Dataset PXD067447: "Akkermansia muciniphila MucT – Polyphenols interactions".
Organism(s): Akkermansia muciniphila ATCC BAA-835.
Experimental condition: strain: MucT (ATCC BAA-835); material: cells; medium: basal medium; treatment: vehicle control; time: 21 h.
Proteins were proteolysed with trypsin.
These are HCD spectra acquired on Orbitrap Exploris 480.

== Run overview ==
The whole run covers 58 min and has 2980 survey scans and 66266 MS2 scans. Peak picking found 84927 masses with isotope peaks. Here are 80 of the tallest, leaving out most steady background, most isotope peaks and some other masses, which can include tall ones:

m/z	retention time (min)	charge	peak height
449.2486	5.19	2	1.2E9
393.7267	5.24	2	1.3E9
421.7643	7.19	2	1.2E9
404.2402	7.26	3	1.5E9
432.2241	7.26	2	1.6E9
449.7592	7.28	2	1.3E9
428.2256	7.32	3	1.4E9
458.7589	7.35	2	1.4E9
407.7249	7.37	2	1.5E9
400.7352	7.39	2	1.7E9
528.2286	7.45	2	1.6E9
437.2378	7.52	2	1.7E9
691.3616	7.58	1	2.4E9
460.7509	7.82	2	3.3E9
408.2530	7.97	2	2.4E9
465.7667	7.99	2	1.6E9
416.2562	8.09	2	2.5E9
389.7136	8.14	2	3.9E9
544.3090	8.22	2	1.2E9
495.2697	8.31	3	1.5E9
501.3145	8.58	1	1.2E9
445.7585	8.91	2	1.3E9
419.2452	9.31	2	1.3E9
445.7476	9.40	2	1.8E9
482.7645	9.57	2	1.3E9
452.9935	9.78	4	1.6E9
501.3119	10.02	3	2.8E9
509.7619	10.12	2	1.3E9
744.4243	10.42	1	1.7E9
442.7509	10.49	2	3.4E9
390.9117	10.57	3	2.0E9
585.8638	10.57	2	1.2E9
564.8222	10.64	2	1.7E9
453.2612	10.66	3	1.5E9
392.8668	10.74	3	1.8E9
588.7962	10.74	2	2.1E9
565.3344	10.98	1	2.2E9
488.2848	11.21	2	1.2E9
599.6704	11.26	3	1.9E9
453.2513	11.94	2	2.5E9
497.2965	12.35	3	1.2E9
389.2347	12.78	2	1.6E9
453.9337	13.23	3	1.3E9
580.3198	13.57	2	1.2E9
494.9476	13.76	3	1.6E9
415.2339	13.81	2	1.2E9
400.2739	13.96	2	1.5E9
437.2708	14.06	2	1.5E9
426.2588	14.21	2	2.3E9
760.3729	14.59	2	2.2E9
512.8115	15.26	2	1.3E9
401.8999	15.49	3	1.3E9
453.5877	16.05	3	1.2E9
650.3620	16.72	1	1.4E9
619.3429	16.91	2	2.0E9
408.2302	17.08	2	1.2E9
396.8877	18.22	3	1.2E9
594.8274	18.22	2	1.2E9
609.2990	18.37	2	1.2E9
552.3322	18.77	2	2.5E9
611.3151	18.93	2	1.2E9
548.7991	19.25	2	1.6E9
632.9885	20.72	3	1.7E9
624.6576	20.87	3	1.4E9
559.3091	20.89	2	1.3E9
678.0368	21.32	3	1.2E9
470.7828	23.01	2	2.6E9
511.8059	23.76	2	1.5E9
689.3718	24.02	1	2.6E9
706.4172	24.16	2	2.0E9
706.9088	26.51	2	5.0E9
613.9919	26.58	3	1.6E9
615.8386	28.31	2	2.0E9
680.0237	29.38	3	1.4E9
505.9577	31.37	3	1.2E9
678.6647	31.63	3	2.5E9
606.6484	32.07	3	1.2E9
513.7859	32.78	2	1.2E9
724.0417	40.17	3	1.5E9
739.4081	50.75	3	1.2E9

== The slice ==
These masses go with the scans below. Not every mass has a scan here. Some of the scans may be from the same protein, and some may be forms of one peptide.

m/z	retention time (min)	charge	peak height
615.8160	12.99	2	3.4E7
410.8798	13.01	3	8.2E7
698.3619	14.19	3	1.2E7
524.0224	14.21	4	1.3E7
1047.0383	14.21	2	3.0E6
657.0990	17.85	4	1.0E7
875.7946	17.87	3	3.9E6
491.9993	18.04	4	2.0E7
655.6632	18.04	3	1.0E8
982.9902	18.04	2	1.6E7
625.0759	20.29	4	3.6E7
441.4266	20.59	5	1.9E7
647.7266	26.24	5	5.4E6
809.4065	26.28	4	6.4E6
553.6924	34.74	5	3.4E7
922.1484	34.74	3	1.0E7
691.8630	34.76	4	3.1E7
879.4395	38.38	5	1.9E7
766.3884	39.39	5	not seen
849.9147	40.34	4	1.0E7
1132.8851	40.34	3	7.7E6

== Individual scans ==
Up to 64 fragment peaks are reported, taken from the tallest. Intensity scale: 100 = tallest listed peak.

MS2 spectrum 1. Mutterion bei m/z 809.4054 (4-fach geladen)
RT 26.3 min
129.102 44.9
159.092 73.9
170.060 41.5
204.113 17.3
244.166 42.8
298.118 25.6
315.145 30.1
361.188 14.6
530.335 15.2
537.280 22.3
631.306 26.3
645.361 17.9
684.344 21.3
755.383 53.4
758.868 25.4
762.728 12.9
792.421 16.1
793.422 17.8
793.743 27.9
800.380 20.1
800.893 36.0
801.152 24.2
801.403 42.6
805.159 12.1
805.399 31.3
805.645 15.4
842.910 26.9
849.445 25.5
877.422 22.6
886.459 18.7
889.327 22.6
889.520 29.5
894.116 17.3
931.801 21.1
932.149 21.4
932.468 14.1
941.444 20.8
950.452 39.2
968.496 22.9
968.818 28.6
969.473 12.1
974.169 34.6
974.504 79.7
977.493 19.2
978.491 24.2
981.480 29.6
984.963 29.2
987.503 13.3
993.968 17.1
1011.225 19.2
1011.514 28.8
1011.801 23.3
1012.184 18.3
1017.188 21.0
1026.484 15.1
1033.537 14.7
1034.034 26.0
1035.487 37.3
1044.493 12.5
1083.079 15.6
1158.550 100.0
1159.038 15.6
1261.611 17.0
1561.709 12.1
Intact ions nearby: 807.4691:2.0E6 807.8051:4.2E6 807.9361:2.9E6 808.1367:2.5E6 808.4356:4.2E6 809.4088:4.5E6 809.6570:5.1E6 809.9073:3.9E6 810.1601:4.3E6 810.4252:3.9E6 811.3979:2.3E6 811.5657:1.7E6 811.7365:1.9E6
Peak identities: 974.50 y25^3 M+1, 159.09 immonium W, 129.10 y1-H2O, 244.17 y2, 974.17 y25^3, 315.15 b2, 631.31 y12^2, 298.12 b2-NH3, 849.45 y8, 978.49 y9, 645.36 y6, 793.42 y21^3, 1261.61 y12, 792.42 y7, 530.34 y5, 932.47 y17^2, 987.50 b15^2, 805.16 p-NH3^4
Match: WQQIWDERKTFKVNNPGEEGFDASKPK [fairly confident]
From: Leucine--tRNA ligase (leuS, B2UM29)

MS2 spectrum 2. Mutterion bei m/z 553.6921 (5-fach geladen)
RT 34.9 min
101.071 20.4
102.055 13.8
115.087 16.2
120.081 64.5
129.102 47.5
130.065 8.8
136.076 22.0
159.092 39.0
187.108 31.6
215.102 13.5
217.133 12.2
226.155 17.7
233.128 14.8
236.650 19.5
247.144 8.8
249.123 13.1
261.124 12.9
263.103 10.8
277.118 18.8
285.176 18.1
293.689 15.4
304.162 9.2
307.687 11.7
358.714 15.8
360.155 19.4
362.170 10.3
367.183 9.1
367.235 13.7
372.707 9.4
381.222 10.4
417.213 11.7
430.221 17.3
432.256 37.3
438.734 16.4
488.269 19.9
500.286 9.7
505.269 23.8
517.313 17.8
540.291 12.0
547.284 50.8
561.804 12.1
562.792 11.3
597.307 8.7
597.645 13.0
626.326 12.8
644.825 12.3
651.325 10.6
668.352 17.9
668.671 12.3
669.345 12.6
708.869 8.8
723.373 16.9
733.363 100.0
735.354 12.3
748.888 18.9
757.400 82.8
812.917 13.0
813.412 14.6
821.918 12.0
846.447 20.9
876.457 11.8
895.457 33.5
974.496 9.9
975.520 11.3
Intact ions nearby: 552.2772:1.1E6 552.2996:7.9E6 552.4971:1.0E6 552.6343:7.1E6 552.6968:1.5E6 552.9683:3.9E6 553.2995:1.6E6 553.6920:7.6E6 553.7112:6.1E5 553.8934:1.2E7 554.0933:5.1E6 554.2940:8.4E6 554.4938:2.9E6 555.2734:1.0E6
Peak identities: 733.36 y5, 757.40 y11^2, 120.08 immonium F, 547.28 y4, 129.10 b2^2, 159.09 immonium W, 432.26 y3, 895.46 y13^2, 187.11 internal-DV-CO, 505.27 y11^3, 136.08 immonium Y, 846.45 y6, 101.07 immonium Q, 488.27 b8^2, 360.16 internal-PFD, 748.89 y11-NH3^2, 277.12 internal-FE, 668.35 internal-PKWQQ, 517.31 b4, 226.16 internal-KP, 430.22 y9^3, 438.73 b7^2, 233.13 internal-PY-CO, 813.41 y12-NH3^2, 102.06 immonium E, 215.10 internal-DV, 249.12 internal-FE-CO, 597.65 b14^3, 812.92 y12-H2O^2, 261.12 internal-PY, 626.33 b10^2, 668.67 y15^3, 644.83 y9^2, 561.80 b9^2, 540.29 internal-PKWQ, 821.92 y12^2, 876.46 b7, 307.69 b5^2, 975.52 b8, 263.10 internal-FD, 381.22 b6^2, 362.17 internal-FDV, 974.50 y7, 500.29 b4-NH3, 372.71 b6-NH3^2, 367.18 y5^2, 708.87 y10^2, 247.14 internal-VF, 597.31 y13^3
Match: KKPYPFDVFEPKWQQIWDERK [confident]
From: Leucine--tRNA ligase (leuS, B2UM29)

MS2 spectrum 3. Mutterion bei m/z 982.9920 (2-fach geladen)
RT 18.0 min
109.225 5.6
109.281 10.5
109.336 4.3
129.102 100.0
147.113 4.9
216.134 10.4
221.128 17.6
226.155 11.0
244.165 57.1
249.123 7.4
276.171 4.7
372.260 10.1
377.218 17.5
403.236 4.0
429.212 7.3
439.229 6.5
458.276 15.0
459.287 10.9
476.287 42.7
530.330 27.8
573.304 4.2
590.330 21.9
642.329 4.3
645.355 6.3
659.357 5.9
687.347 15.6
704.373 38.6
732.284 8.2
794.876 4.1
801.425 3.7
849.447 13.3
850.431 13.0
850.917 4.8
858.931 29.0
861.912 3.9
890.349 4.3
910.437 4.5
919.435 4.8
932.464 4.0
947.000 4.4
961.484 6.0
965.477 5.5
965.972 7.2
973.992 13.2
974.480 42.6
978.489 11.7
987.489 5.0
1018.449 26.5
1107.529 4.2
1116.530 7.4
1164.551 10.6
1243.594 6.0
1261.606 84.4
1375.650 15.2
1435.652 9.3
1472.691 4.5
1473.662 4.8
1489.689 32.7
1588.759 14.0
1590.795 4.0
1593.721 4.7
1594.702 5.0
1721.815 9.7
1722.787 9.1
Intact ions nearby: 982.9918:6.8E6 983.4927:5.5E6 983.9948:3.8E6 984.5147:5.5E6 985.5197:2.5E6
Against scan 1, this peptide measures about 1269.62 Da lighter. Shared peaks include scan 1's y2, y5, y6, y8, y9, y12 and y17^2.
Peak identities: 129.10 y1-H2O, 1261.61 y12, 244.17 y2, 476.29 b4, 974.48 p-NH3^2, 704.37 b6, 1489.69 y14, 858.93 y16^2, 530.33 y5, 590.33 b5, 221.13 a2, 377.22 b3, 687.35 b6-NH3, 1375.65 y13, 458.28 b4-H2O, 1588.76 y15, 849.45 y8, 973.99 p-H2O^2, 978.49 y9, 226.16 y2-H2O, 1164.55 y11, 216.13 internal-SK, 372.26 y3, 1721.82 b16, 1435.65 b13, 249.12 b2, 1116.53 b10, 645.36 y6, 1243.59 y12-H2O, 987.49 b9, 147.11 y1, 276.17 internal-FK, 1593.72 b15, 573.30 b5-NH3, 1107.53 y10, 794.88 y15^2, 932.46 y17^2, 801.43 b7
Match: TFKVNNPGEEGFDASKPK [confident]
From: Leucine--tRNA ligase (leuS, B2UM29)

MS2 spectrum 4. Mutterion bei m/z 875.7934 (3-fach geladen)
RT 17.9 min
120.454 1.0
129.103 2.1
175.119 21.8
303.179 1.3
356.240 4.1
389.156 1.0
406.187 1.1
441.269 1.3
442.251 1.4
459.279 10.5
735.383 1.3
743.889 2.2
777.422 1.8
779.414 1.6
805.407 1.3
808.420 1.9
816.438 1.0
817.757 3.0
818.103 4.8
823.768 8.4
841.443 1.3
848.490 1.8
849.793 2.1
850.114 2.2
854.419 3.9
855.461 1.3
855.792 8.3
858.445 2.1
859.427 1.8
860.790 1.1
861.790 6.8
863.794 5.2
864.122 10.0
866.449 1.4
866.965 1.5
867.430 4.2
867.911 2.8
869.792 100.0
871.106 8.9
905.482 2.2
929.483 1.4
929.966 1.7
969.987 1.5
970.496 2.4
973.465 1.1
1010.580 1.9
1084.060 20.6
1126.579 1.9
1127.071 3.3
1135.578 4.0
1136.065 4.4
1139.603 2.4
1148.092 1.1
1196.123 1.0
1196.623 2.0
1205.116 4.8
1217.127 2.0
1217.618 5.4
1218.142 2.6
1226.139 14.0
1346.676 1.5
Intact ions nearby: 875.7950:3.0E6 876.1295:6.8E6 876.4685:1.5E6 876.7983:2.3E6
Peak identities: 869.79 p-H2O^3, 175.12 y1, 1084.06 b19^2, 1226.14 b21^2, 459.28 y3, 1217.62 b21-NH3^2, 1205.12 y20-NH3^2, 356.24 b3, 1135.58 y19^2, 1127.07 y19-NH3^2, 1139.60 b10, 970.50 b17^2 M+1, 905.48 b16^2, 743.89 y12^2, 1217.13 b21-H2O^2, 1010.58 b9, 1126.58 y19-H2O^2, 808.42 y13^2, 969.99 b17^2, 929.48 y15^2, 442.25 y3-NH3, 735.38 y12-NH3^2, 441.27 b8^2, 1148.09 b20^2, 816.44 y6
Match: KARPVSELEEQGLSREEIDQRR [fairly confident]
From: Leucine--tRNA ligase (leuS, B2UM29)

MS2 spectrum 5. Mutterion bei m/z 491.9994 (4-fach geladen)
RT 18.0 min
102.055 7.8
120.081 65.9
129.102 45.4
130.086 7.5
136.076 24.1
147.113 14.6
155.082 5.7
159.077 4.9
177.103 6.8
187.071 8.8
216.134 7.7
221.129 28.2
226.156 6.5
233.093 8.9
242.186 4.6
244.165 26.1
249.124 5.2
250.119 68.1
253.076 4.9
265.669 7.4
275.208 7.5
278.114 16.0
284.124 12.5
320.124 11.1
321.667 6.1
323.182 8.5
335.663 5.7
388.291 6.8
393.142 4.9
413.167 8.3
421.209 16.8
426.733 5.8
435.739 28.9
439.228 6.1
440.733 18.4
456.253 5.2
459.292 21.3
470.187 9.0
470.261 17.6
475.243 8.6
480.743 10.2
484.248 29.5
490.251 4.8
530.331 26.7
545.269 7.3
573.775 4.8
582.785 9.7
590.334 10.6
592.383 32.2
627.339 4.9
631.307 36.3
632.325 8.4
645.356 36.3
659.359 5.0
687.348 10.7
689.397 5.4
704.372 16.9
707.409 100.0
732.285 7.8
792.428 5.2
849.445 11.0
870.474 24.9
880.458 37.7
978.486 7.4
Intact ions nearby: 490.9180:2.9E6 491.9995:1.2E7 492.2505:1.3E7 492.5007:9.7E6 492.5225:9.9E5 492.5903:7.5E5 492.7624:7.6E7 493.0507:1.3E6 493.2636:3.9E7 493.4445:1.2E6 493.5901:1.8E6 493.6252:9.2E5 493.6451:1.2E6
The same neutral mass as scan 3, in a different charge state and at about the same time. Shared peaks include that scan's b5, b6, y1, y2, y5, y6, y8 and y9.
Peak identities: 120.08 immonium F, 129.10 y1-H2O, 631.31 y12^2, 645.36 y6, 221.13 a2, 530.33 y5, 244.17 y2, 459.29 y4, 704.37 b6, 421.21 y12^3, 147.11 y1, 284.12 internal-PGE, 320.12 internal-GFD, 849.45 y8, 687.35 b6-NH3, 590.33 b5, 480.74 y9-H2O^2, 582.79 y11^2, 470.19 internal-PGEEG, 323.18 y6^2, 413.17 internal-PGEE, 102.06 immonium E, 130.09 y1-NH3, 265.67 y5^2, 978.49 y9, 545.27 y10-H2O^2, 226.16 y2-H2O, 792.43 y7, 249.12 b2, 627.34 y6-H2O, 573.78 y11-H2O^2
Match: TFKVNNPGEEGFDASKPK [confident]
From: Leucine--tRNA ligase (leuS, B2UM29)
Likely co-fragmented peptide: NYDGFLKK, 2+, precursor 492.76. Ions: 275.21 y2, 278.11 b2, 388.29 y3, 393.14 b3, 592.38 y5, 707.41 y6, 870.47 y7

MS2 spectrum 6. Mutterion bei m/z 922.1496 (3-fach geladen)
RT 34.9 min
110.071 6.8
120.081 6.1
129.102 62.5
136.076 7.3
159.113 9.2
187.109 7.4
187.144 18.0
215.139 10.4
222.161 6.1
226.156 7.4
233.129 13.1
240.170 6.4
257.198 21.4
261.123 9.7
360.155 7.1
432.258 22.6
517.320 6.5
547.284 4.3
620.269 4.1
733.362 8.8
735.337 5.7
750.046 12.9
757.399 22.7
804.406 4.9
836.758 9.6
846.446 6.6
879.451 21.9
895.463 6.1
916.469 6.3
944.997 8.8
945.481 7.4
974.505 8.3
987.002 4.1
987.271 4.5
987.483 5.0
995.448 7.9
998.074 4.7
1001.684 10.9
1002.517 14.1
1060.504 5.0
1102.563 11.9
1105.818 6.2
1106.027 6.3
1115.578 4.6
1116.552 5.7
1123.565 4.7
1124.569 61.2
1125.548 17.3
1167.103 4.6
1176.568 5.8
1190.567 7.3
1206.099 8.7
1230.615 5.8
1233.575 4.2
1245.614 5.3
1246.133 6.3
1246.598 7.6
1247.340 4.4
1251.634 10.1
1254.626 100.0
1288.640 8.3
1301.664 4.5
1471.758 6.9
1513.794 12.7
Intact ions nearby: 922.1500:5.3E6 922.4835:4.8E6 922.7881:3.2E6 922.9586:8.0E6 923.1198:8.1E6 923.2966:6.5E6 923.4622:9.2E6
The same neutral mass as scan 2, at another charge and at about the same time. Recurring here: scan 2's b4, y3, y4, y5, y6, y7, y11^2 and y13^2.
Peak identities: 1254.63 y19^2, 129.10 b2^2, 1124.57 y17^2, 757.40 y11^2, 432.26 y3, 879.45 y20^3, 257.20 b2, 1002.52 y15^2, 233.13 internal-PY-CO, 1513.79 y11, 1102.56 y8, 1251.63 b10, 261.12 internal-PY, 733.36 y5, 945.00 y14^2, 1206.10 y18^2, 1288.64 y9, 974.51 y7, 226.16 internal-KP, 136.08 immonium Y, 360.16 internal-PFD, 846.45 y6, 517.32 b4, 240.17 b2-NH3, 916.47 p-NH3^3, 895.46 y13^2, 120.08 immonium F, 735.34 internal-PFDVFE, 1245.61 y19-H2O^2, 804.41 y18^3, 1115.58 y17-H2O^2, 1167.10 b18^2, 547.28 y4, 620.27 internal-PYPFD
Match: KKPYPFDVFEPKWQQIWDERK [confident]
From: Leucine--tRNA ligase (leuS, B2UM29)

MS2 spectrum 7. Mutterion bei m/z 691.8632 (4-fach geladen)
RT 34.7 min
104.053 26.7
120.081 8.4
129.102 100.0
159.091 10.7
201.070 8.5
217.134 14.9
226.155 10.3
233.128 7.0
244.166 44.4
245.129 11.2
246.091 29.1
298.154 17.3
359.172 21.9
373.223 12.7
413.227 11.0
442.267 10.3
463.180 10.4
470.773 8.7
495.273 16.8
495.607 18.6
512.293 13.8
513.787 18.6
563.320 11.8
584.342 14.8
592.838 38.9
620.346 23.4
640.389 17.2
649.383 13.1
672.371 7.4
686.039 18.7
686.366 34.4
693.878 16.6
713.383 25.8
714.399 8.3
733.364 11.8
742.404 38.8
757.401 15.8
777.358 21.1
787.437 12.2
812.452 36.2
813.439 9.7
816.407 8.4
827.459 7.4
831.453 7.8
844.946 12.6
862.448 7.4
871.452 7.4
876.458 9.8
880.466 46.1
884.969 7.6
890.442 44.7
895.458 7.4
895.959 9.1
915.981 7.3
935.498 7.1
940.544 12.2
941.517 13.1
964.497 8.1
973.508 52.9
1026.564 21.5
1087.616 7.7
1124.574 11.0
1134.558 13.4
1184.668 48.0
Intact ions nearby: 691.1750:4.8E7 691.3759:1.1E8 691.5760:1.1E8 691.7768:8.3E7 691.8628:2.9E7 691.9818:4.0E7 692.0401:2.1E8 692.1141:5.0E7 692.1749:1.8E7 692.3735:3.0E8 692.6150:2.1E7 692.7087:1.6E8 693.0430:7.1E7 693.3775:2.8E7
The same neutral mass as scan 2, at another charge and at about the same time. Shared peaks include scan 2's b2^2, b7, y5, y11^2 and y13^2.
Peak identities: 129.10 b2^2, 757.40 y11^2, 733.36 y5, 245.13 y5^3, 1124.57 y17^2, 159.09 immonium W, 876.46 b7, 895.96 b14^2, 120.08 immonium F, 895.46 y13^2
Match: KKPYPFDVFEPKWQQIWDERK [fairly confident]
From: Leucine--tRNA ligase (leuS, B2UM29)
Likely co-fragmented peptide: KWADFEIPFKVEAAPTPK, 3+, precursor 692.04. Ions: 244.17 y2, 442.27 y4, 584.34 y6, 713.38 y7, 777.36 b6, 812.45 y8, 890.44 b7, 940.54 y9, 1087.62 y10, 1134.56 b9, 1184.67 y11

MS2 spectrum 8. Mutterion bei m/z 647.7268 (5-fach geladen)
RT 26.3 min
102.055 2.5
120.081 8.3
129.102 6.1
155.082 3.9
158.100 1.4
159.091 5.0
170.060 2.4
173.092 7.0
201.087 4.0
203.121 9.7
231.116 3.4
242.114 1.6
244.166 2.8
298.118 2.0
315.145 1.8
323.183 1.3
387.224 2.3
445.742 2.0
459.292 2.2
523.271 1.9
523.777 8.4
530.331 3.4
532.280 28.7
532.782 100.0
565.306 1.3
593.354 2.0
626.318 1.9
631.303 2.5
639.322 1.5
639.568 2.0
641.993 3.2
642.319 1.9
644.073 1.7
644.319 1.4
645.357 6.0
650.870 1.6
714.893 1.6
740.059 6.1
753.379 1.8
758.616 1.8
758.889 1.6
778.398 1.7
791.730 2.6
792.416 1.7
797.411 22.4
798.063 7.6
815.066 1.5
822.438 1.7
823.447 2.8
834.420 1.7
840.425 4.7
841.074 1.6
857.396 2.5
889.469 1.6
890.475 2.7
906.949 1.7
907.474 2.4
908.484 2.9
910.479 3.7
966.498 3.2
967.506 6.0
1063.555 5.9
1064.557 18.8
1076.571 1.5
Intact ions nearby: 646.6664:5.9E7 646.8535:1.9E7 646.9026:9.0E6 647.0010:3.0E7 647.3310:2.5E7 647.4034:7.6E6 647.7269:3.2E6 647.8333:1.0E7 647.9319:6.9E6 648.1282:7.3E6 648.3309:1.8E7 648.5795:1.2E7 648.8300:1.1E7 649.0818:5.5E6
Same neutral mass as scan 1, in a different charge state and at about the same time. Shared peaks include that scan's b2, y2, y5, y6, y7 and y12^2.
Peak identities: 120.08 immonium F, 129.10 y1-H2O, 645.36 y6, 159.09 immonium W, 530.33 y5, 244.17 y2, 102.06 immonium E, 631.30 y12^2, 857.40 b6, 459.29 y4, 298.12 b2-NH3, 315.15 b2, 792.42 y7, 815.07 b20^3, 644.32 p-NH3^5, 323.18 y6^2
Match: WQQIWDERKTFKVNNPGEEGFDASKPK [fairly confident]
From: Leucine--tRNA ligase (leuS, B2UM29)

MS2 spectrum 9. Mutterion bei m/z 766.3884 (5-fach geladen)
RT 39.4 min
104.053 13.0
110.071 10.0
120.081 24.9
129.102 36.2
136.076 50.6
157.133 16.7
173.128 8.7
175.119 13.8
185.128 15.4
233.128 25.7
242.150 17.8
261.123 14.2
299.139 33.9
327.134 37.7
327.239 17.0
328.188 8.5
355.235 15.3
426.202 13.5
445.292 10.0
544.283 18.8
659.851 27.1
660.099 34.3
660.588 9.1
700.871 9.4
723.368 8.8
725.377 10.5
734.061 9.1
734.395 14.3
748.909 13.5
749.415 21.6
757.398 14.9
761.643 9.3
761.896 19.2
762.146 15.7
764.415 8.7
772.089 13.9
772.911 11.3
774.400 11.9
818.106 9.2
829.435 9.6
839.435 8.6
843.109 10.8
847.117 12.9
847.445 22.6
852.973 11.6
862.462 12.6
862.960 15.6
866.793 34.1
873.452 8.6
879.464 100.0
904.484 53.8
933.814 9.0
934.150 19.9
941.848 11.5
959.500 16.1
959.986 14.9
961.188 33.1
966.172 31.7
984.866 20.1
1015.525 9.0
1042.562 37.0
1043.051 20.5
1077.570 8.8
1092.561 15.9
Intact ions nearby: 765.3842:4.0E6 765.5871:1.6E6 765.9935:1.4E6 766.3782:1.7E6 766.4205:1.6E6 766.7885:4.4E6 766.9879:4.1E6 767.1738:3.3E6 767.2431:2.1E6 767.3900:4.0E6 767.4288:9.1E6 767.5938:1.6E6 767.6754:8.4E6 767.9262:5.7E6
Peak identities: 879.46 y25^3, 136.08 immonium Y, 327.13 b2, 299.14 a2, 966.17 y27^3, 120.08 immonium F, 847.45 y24^3 M+1, 749.42 y13^2, 934.15 y26^3 M+1, 242.15 internal-AGL, 959.50 y17^2, 862.96 y15^2 M+1, 175.12 y1, 426.20 b3, 104.05 immonium M, 847.12 y24^3, 862.46 y15^2, 445.29 y7^2, 110.07 immonium H, 818.11 y23^3, 933.81 y26^3, 1077.57 y19^2, 328.19 internal-VLD
Match: YYVLDMFPYPSGAGLHVGHPEGYTATDIVARFKR [fairly confident]
From: Leucine--tRNA ligase (leuS, B2UM29)

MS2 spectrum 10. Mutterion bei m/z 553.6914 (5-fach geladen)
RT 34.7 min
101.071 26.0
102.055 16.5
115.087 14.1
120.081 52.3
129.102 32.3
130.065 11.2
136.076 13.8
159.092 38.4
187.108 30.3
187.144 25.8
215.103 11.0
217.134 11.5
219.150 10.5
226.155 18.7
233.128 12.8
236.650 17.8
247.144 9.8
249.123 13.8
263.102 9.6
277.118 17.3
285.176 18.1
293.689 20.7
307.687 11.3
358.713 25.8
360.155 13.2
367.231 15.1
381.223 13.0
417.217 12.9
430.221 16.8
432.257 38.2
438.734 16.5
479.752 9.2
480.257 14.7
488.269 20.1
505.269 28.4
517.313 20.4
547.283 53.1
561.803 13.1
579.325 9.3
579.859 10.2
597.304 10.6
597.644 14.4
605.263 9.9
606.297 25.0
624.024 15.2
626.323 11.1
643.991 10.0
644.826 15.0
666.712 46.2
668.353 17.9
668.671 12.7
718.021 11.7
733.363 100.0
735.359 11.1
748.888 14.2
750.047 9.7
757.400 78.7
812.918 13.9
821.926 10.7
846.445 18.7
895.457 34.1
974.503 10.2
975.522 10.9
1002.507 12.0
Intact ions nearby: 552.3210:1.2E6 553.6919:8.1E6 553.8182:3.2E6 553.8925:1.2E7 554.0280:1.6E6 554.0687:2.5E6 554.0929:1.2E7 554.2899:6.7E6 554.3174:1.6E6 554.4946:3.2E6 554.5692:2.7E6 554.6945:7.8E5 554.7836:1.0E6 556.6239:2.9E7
Same neutral mass as scan 7, in a different charge state and at about the same time. The peaks in common include that scan's b2^2, y5, y11^2 and y13^2.
Peak identities: 733.36 y5, 757.40 y11^2, 547.28 y4, 120.08 immonium F, 159.09 immonium W, 432.26 y3, 895.46 y13^2, 129.10 b2^2, 187.11 internal-DV-CO, 505.27 y11^3, 101.07 immonium Q, 606.30 internal-PFDVF, 517.31 b4, 488.27 b8^2, 846.45 y6, 226.16 internal-KP, 668.35 internal-PKWQQ, 277.12 internal-FE, 430.22 y9^3, 102.06 immonium E, 438.73 b7^2, 644.83 y9^2, 597.64 b14^3, 748.89 y11-NH3^2, 812.92 y12-H2O^2, 249.12 internal-FE-CO, 136.08 immonium Y, 360.16 internal-PFD, 561.80 b9^2, 381.22 b6^2, 668.67 y15^3, 1002.51 y15^2, 307.69 b5^2, 626.32 b10^2, 215.10 internal-DV, 975.52 b8, 821.93 y12^2, 597.30 y13^3, 219.15 internal-VF-CO, 974.50 y7, 247.14 internal-VF, 750.05 y17^3, 263.10 internal-FD, 479.75 b8-NH3^2
Match: KKPYPFDVFEPKWQQIWDERK [confident]
From: Leucine--tRNA ligase (leuS, B2UM29)

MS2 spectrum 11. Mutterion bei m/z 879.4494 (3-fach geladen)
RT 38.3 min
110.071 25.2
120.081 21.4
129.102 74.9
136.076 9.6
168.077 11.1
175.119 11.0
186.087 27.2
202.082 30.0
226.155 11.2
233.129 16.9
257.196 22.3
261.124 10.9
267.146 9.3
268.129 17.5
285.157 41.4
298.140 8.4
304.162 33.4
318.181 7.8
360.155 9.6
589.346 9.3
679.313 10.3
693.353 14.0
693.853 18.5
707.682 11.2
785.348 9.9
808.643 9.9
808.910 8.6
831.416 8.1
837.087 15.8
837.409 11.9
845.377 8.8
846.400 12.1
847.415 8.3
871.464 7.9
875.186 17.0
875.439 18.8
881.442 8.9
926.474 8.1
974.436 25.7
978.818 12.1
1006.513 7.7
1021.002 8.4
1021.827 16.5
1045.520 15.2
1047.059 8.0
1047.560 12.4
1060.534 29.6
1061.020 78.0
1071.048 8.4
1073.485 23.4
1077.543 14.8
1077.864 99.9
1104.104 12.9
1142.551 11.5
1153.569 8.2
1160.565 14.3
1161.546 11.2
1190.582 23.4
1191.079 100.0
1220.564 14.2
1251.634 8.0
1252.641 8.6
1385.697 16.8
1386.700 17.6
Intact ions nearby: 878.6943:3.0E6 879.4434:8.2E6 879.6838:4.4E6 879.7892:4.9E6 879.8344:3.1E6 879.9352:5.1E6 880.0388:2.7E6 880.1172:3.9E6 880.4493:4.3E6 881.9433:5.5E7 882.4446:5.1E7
Relative to scan 10, this peptide measures about 128.09 Da lighter. The peaks in common include scan 10's b2^2. Moved by the same mass, divided by the ion's charge: that scan's y3 to 304.16 (y2 here), y7 to 846.40 (y6 here), y11^2 to 693.35 (y10^2 here), y13^2 to 831.42 (y12^2 here).
Peak identities: 129.10 b2^2, 304.16 y2, 1060.53 y16^2, 1190.58 y18^2, 257.20 b2, 120.08 immonium F, 693.85 y10^2 M+1, 1386.70 y10 M+1, 1385.70 y10, 1160.57 y8, 693.35 y10^2, 846.40 y6, 1142.55 y8-H2O, 175.12 y1, 360.16 internal-PFD, 136.08 immonium Y, 1252.64 b10 M+1, 831.42 y12^2, 1251.63 b10
Match: KKPYPFDVFEPKWQQIWDER [fairly confident]
From: Leucine--tRNA ligase (leuS, B2UM29)

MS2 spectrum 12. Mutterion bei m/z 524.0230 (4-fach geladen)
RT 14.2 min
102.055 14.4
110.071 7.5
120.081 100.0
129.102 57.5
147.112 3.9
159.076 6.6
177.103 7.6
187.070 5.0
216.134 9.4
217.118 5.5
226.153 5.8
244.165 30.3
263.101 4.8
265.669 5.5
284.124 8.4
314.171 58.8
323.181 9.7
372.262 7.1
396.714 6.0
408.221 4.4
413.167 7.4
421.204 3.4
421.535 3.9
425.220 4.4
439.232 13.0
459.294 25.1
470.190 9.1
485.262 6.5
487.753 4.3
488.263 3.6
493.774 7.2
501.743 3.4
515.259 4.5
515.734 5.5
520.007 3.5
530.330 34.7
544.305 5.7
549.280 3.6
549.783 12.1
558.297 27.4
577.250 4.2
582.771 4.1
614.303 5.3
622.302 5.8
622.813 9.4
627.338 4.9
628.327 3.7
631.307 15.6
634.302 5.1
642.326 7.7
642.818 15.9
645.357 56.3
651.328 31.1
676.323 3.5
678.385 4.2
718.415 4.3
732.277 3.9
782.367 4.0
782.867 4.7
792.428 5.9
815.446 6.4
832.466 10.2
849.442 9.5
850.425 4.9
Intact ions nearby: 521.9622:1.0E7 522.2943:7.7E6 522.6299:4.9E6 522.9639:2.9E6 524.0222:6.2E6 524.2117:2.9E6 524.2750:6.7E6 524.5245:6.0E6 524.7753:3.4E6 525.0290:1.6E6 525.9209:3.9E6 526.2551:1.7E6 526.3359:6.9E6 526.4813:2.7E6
Against scan 3, the neutral mass is about 128.09 Da heavier. Shared peaks include that scan's y1, y2, y3, y5, y6 and y8. Moved by the same mass: that scan's b5 to 718.42 (b6 here), b6 to 832.47 (b7 here).
Peak identities: 120.08 immonium F, 314.17 y6-H2O^2, 129.10 y1-H2O, 645.36 y6, 530.33 y5, 651.33 b12^2, 244.17 y2, 558.30 b10^2, 459.29 y4, 642.82 b12-NH3^2, 631.31 y12^2, 102.06 immonium E, 549.78 b10-NH3^2, 832.47 b7, 323.18 y6^2, 849.44 y8, 622.81 b11^2, 216.13 internal-SK, 470.19 internal-PGEEG, 284.12 internal-PGE, 642.33 b12-H2O^2, 413.17 internal-PGEE, 493.77 b9^2, 372.26 y3, 159.08 internal-AS, 485.26 b9-NH3^2, 815.45 b7-NH3, 396.71 y7^2, 792.43 y7, 226.15 y2-H2O, 622.30 y12-H2O^2, 265.67 y5^2, 614.30 b11-NH3^2, 187.07 internal-GE, 850.43 y16-NH3^2, 627.34 y6-H2O, 263.10 internal-FD, 782.87 b14^2 M+1, 425.22 y8^2, 408.22 b7-NH3^2, 718.42 b6, 582.77 y11^2, 782.37 b14^2, 421.54 y12^3 M+1, 147.11 y1, 628.33 y6-NH3, 549.28 b10-H2O^2, 421.20 y12^3
Match: KTFKVNNPGEEGFDASKPK [confident]
From: Leucine--tRNA ligase (leuS, B2UM29)

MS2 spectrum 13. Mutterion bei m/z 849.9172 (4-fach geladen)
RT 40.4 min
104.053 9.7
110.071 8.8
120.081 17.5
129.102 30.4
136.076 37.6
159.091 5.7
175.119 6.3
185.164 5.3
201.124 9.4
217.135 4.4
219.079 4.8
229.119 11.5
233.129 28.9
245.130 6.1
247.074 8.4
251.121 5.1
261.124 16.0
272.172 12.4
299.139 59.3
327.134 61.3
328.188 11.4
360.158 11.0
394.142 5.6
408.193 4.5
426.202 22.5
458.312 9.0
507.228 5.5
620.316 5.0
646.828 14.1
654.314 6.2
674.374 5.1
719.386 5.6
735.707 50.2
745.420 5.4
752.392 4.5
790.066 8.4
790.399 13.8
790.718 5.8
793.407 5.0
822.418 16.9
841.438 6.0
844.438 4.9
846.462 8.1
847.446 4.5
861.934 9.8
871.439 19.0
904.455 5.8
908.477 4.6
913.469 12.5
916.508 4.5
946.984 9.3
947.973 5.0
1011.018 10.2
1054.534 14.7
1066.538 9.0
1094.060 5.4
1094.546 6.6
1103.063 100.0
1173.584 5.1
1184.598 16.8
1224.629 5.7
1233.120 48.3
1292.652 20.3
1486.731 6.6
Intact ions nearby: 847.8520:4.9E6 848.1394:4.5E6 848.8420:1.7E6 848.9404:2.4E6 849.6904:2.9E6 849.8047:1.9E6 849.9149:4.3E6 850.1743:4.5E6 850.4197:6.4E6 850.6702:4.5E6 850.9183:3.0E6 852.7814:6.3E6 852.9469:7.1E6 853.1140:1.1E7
Against scan 9, the neutral mass is about 431.27 Da lighter. The peaks in common include that scan's b2, b3 and y1. Shifted by that mass, divided by the ion's charge: scan 9's y15^2 to 646.83 (y12^2 here), y19^2 to 861.93 (y16^2 here), y25^3 to 735.71 (y22^3 here), y26^3 to 790.07 (y23^3 here), y27^3 to 822.42 (y24^3 here).
Peak identities: 1103.06 y22^2, 327.13 b2, 299.14 a2, 735.71 y22^3, 1233.12 y24^2, 136.08 immonium Y, 233.13 internal-PY-CO, 426.20 b3, 1292.65 y12, 871.44 y25^3, 120.08 immonium F, 822.42 y24^3, 1184.60 y23^2, 261.12 internal-PY, 1054.53 y21^2, 646.83 y12^2, 790.40 y23^3 M+1, 229.12 internal-LD, 328.19 internal-VLD, 360.16 internal-LDM, 1011.02 y20^2, 861.93 y16^2, 104.05 immonium M, 201.12 internal-LD-CO, 946.98 y18^2, 458.31 y4, 1066.54 y10, 110.07 immonium H, 790.07 y23^3, 247.07 internal-DM, 846.46 y8, 1094.55 y22-NH3^2, 1486.73 y14, 175.12 y1, 654.31 b5, 245.13 internal-FP, 394.14 internal-DMF, 507.23 internal-LDMF, 1094.06 y22-H2O^2, 745.42 y7, 674.37 y6, 793.41 y15^2, 219.08 internal-DM-CO, 408.19 b3-H2O, 217.14 internal-FP-CO
Match: YYVLDMFPYPSGAGLHVGHPEGYTATDIVAR [confident]
From: Leucine--tRNA ligase (leuS, B2UM29)

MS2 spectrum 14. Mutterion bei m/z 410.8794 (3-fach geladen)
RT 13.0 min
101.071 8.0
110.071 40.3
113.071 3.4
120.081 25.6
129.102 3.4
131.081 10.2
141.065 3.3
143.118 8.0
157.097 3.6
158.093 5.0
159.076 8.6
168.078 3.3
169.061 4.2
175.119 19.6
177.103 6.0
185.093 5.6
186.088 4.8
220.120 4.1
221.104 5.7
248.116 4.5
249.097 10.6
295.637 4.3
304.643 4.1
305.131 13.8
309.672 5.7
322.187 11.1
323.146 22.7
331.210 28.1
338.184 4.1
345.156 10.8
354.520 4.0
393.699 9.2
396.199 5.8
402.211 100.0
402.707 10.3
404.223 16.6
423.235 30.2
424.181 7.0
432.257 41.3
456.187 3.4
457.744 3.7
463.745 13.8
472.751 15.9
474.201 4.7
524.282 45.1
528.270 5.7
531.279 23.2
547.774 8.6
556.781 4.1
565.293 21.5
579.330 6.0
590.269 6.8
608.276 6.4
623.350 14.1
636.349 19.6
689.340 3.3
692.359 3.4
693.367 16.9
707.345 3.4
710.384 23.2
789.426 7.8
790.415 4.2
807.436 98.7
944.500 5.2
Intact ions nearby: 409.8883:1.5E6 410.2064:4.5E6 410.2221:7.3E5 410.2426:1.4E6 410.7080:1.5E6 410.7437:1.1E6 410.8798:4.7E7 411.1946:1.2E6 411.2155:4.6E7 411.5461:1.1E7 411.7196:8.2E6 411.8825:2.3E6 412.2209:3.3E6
Peak identities: 807.44 y7, 524.28 y4, 110.07 immonium H, 423.24 y3, 120.08 immonium F, 710.38 y6, 323.15 internal-GQH, 565.29 y10^2, 175.12 y1, 404.22 y7^2, 472.75 y8^2, 623.35 y5, 463.75 y8-H2O^2, 322.19 y2, 131.08 a2, 159.08 b2, 101.07 immonium Q, 789.43 y7-H2O, 590.27 b6-H2O, 608.28 b6, 528.27 y9-NH3^2, 185.09 internal-PS, 944.50 y8, 158.09 y1-NH3, 295.64 b6-H2O^2, 790.42 y7-NH3, 304.64 b6^2, 556.78 y10-NH3^2, 157.10 internal-PS-CO, 707.35 b7, 141.07 b2-H2O, 689.34 b7-H2O
Match: TGQHPSVTTFR [confident]
From: Leucine--tRNA ligase (leuS, B2UM29)
Likely co-fragmented peptide: QGGFTGVR, 2+, precursor 411.22. Ions: 186.09 b2, 331.21 y3, 432.26 y4, 636.35 y6, 693.37 y7

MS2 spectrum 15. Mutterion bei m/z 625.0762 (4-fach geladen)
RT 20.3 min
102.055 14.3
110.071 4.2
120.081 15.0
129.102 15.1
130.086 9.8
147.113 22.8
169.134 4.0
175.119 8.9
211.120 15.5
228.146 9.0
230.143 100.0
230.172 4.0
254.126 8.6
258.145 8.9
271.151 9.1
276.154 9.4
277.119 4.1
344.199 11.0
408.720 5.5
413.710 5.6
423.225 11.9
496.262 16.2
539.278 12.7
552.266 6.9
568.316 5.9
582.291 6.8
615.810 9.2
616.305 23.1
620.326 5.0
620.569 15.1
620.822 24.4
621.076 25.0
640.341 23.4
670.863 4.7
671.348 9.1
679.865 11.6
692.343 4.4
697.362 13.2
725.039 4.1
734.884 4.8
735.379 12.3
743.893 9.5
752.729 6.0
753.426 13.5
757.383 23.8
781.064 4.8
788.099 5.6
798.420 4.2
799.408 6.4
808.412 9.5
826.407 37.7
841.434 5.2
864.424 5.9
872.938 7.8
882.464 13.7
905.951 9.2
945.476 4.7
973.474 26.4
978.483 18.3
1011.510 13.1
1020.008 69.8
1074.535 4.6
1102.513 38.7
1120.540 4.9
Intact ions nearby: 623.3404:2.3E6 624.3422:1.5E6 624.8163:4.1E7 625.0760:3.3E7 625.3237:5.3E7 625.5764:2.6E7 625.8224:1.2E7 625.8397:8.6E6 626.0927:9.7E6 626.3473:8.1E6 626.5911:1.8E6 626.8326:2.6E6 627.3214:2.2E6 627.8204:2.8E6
Relative to scan 4, the neutral mass is about 128.08 Da lighter. Recurring here: scan 4's y1, y12^2 and y13^2. Moved by the same mass, divided by the ion's charge: that scan's b10 to 1011.51 (b9 here), b16^2 to 841.43 (b15^2 here), b17^2 to 905.95 (b16^2 here), b19^2 to 1020.01 (b18^2 here).
Peak identities: 230.14 y3^2, 1020.01 b18^2, 621.08 p-NH3^4 M+1, 620.82 p-NH3^4, 757.38 y19^3, 640.34 b6, 496.26 y12^3, 211.12 b2-NH3, 620.57 p-H2O^4, 102.06 immonium E, 882.46 b8, 753.43 b7, 1011.51 b9, 539.28 y13^3, 735.38 y12-NH3^2, 679.87 y11^2, 344.20 y5^2, 808.41 y13^2, 743.89 y12^2, 905.95 b16^2, 671.35 y11-NH3^2, 228.15 b2, 258.15 internal-GLS, 175.12 y1, 872.94 y14^2, 582.29 y14^3, 799.41 y6-NH3, 864.42 y14-NH3^2, 408.72 y6^2, 841.43 b15^2, 734.88 y12-H2O^2, 945.48 y7, 798.42 y6-H2O, 725.04 y18^3
Match: ARPVSELEEQGLSREEIDQRR [confident]
From: Leucine--tRNA ligase (leuS, B2UM29)
Likely co-fragmented peptide: NRPSLEEFEK, 2+, precursor 624.82. Ions: 147.11 y1, 271.15 b2, 276.15 y2, 423.23 y3, 552.27 y4, 697.36 b6, 826.41 b7, 973.47 b8, 978.48 y8, 1102.51 b9

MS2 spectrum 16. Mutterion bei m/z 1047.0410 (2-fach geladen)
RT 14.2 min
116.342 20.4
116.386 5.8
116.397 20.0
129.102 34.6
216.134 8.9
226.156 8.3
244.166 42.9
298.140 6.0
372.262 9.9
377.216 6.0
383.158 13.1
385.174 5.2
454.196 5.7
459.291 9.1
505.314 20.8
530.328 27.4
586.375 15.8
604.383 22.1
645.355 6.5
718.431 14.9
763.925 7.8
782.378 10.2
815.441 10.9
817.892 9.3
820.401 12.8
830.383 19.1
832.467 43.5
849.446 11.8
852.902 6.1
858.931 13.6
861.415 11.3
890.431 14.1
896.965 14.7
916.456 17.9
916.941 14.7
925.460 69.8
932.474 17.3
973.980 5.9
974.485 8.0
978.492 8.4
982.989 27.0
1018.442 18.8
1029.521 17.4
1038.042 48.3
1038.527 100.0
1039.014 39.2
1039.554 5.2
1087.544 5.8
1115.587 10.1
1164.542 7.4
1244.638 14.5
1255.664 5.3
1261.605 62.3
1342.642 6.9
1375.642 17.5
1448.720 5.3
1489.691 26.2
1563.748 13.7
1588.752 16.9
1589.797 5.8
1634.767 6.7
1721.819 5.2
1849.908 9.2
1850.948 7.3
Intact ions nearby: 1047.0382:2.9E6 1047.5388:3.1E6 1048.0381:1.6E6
Same neutral mass as scan 12, at another charge and at about the same time. Shared peaks include scan 12's b7, b14^2, y2, y3, y4, y5, y6 and y8.
Peak identities: 1038.53 p-NH3^2, 925.46 b17^2, 1261.61 y12, 1038.04 p-H2O^2, 832.47 b7, 244.17 y2, 129.10 y1-H2O, 530.33 y5, 982.99 y18^2, 1489.69 y14, 604.38 b5, 505.31 b4, 916.46 b17-H2O^2, 1375.64 y13, 932.47 y17^2, 1588.75 y15, 586.38 b5-H2O, 718.43 b6, 916.94 b17-NH3^2, 1244.64 b11, 1563.75 b14, 858.93 y16^2, 849.45 y8, 861.42 b16^2, 815.44 b7-NH3, 782.38 b14^2, 1115.59 b10, 372.26 y3, 817.89 b15^2, 1849.91 b17, 459.29 y4, 216.13 internal-SK, 978.49 y9, 226.16 y2-H2O, 974.49 y18-NH3^2, 1164.54 y11, 1634.77 b15, 645.36 y6, 852.90 b16-NH3^2, 377.22 b3, 973.98 b18^2, 1448.72 b13, 1721.82 b16
Match: KTFKVNNPGEEGFDASKPK [confident]
From: Leucine--tRNA ligase (leuS, B2UM29)

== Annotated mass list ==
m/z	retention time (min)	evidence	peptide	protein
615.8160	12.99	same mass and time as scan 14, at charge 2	TGQHPSVTTFR	leuS
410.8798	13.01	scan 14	TGQHPSVTTFR	leuS
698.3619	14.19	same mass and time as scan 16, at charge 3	KTFKVNNPGEEGFDASKPK	leuS
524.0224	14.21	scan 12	KTFKVNNPGEEGFDASKPK	leuS
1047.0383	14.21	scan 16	KTFKVNNPGEEGFDASKPK	leuS
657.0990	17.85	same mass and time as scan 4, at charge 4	KARPVSELEEQGLSREEIDQRR	leuS
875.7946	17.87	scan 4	KARPVSELEEQGLSREEIDQRR	leuS
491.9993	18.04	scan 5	TFKVNNPGEEGFDASKPK	leuS
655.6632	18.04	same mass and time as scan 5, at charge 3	TFKVNNPGEEGFDASKPK	leuS
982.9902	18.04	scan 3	TFKVNNPGEEGFDASKPK	leuS
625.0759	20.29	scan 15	ARPVSELEEQGLSREEIDQRR	leuS
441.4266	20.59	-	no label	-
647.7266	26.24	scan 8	WQQIWDERKTFKVNNPGEEGFDASKPK	leuS
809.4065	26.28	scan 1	WQQIWDERKTFKVNNPGEEGFDASKPK	leuS
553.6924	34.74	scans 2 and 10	KKPYPFDVFEPKWQQIWDERK	leuS
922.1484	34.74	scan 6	KKPYPFDVFEPKWQQIWDERK	leuS
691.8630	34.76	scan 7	KKPYPFDVFEPKWQQIWDERK	leuS
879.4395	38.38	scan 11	KKPYPFDVFEPKWQQIWDER	leuS
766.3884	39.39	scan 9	YYVLDMFPYPSGAGLHVGHPEGYTATDIVARFKR	leuS
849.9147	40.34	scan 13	YYVLDMFPYPSGAGLHVGHPEGYTATDIVAR	leuS
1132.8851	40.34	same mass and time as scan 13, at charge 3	YYVLDMFPYPSGAGLHVGHPEGYTATDIVAR	leuS

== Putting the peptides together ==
- Scans 1, 2, 3, 4, 5, 6, 7, 8, 9, 10, 11, 12, 13, 14, 15 and 16: 10 peptides of Leucine--tRNA ligase (leuS, B2UM29). These scans cover residues 5-77, 103-113 and 164-185 of its 857 residues.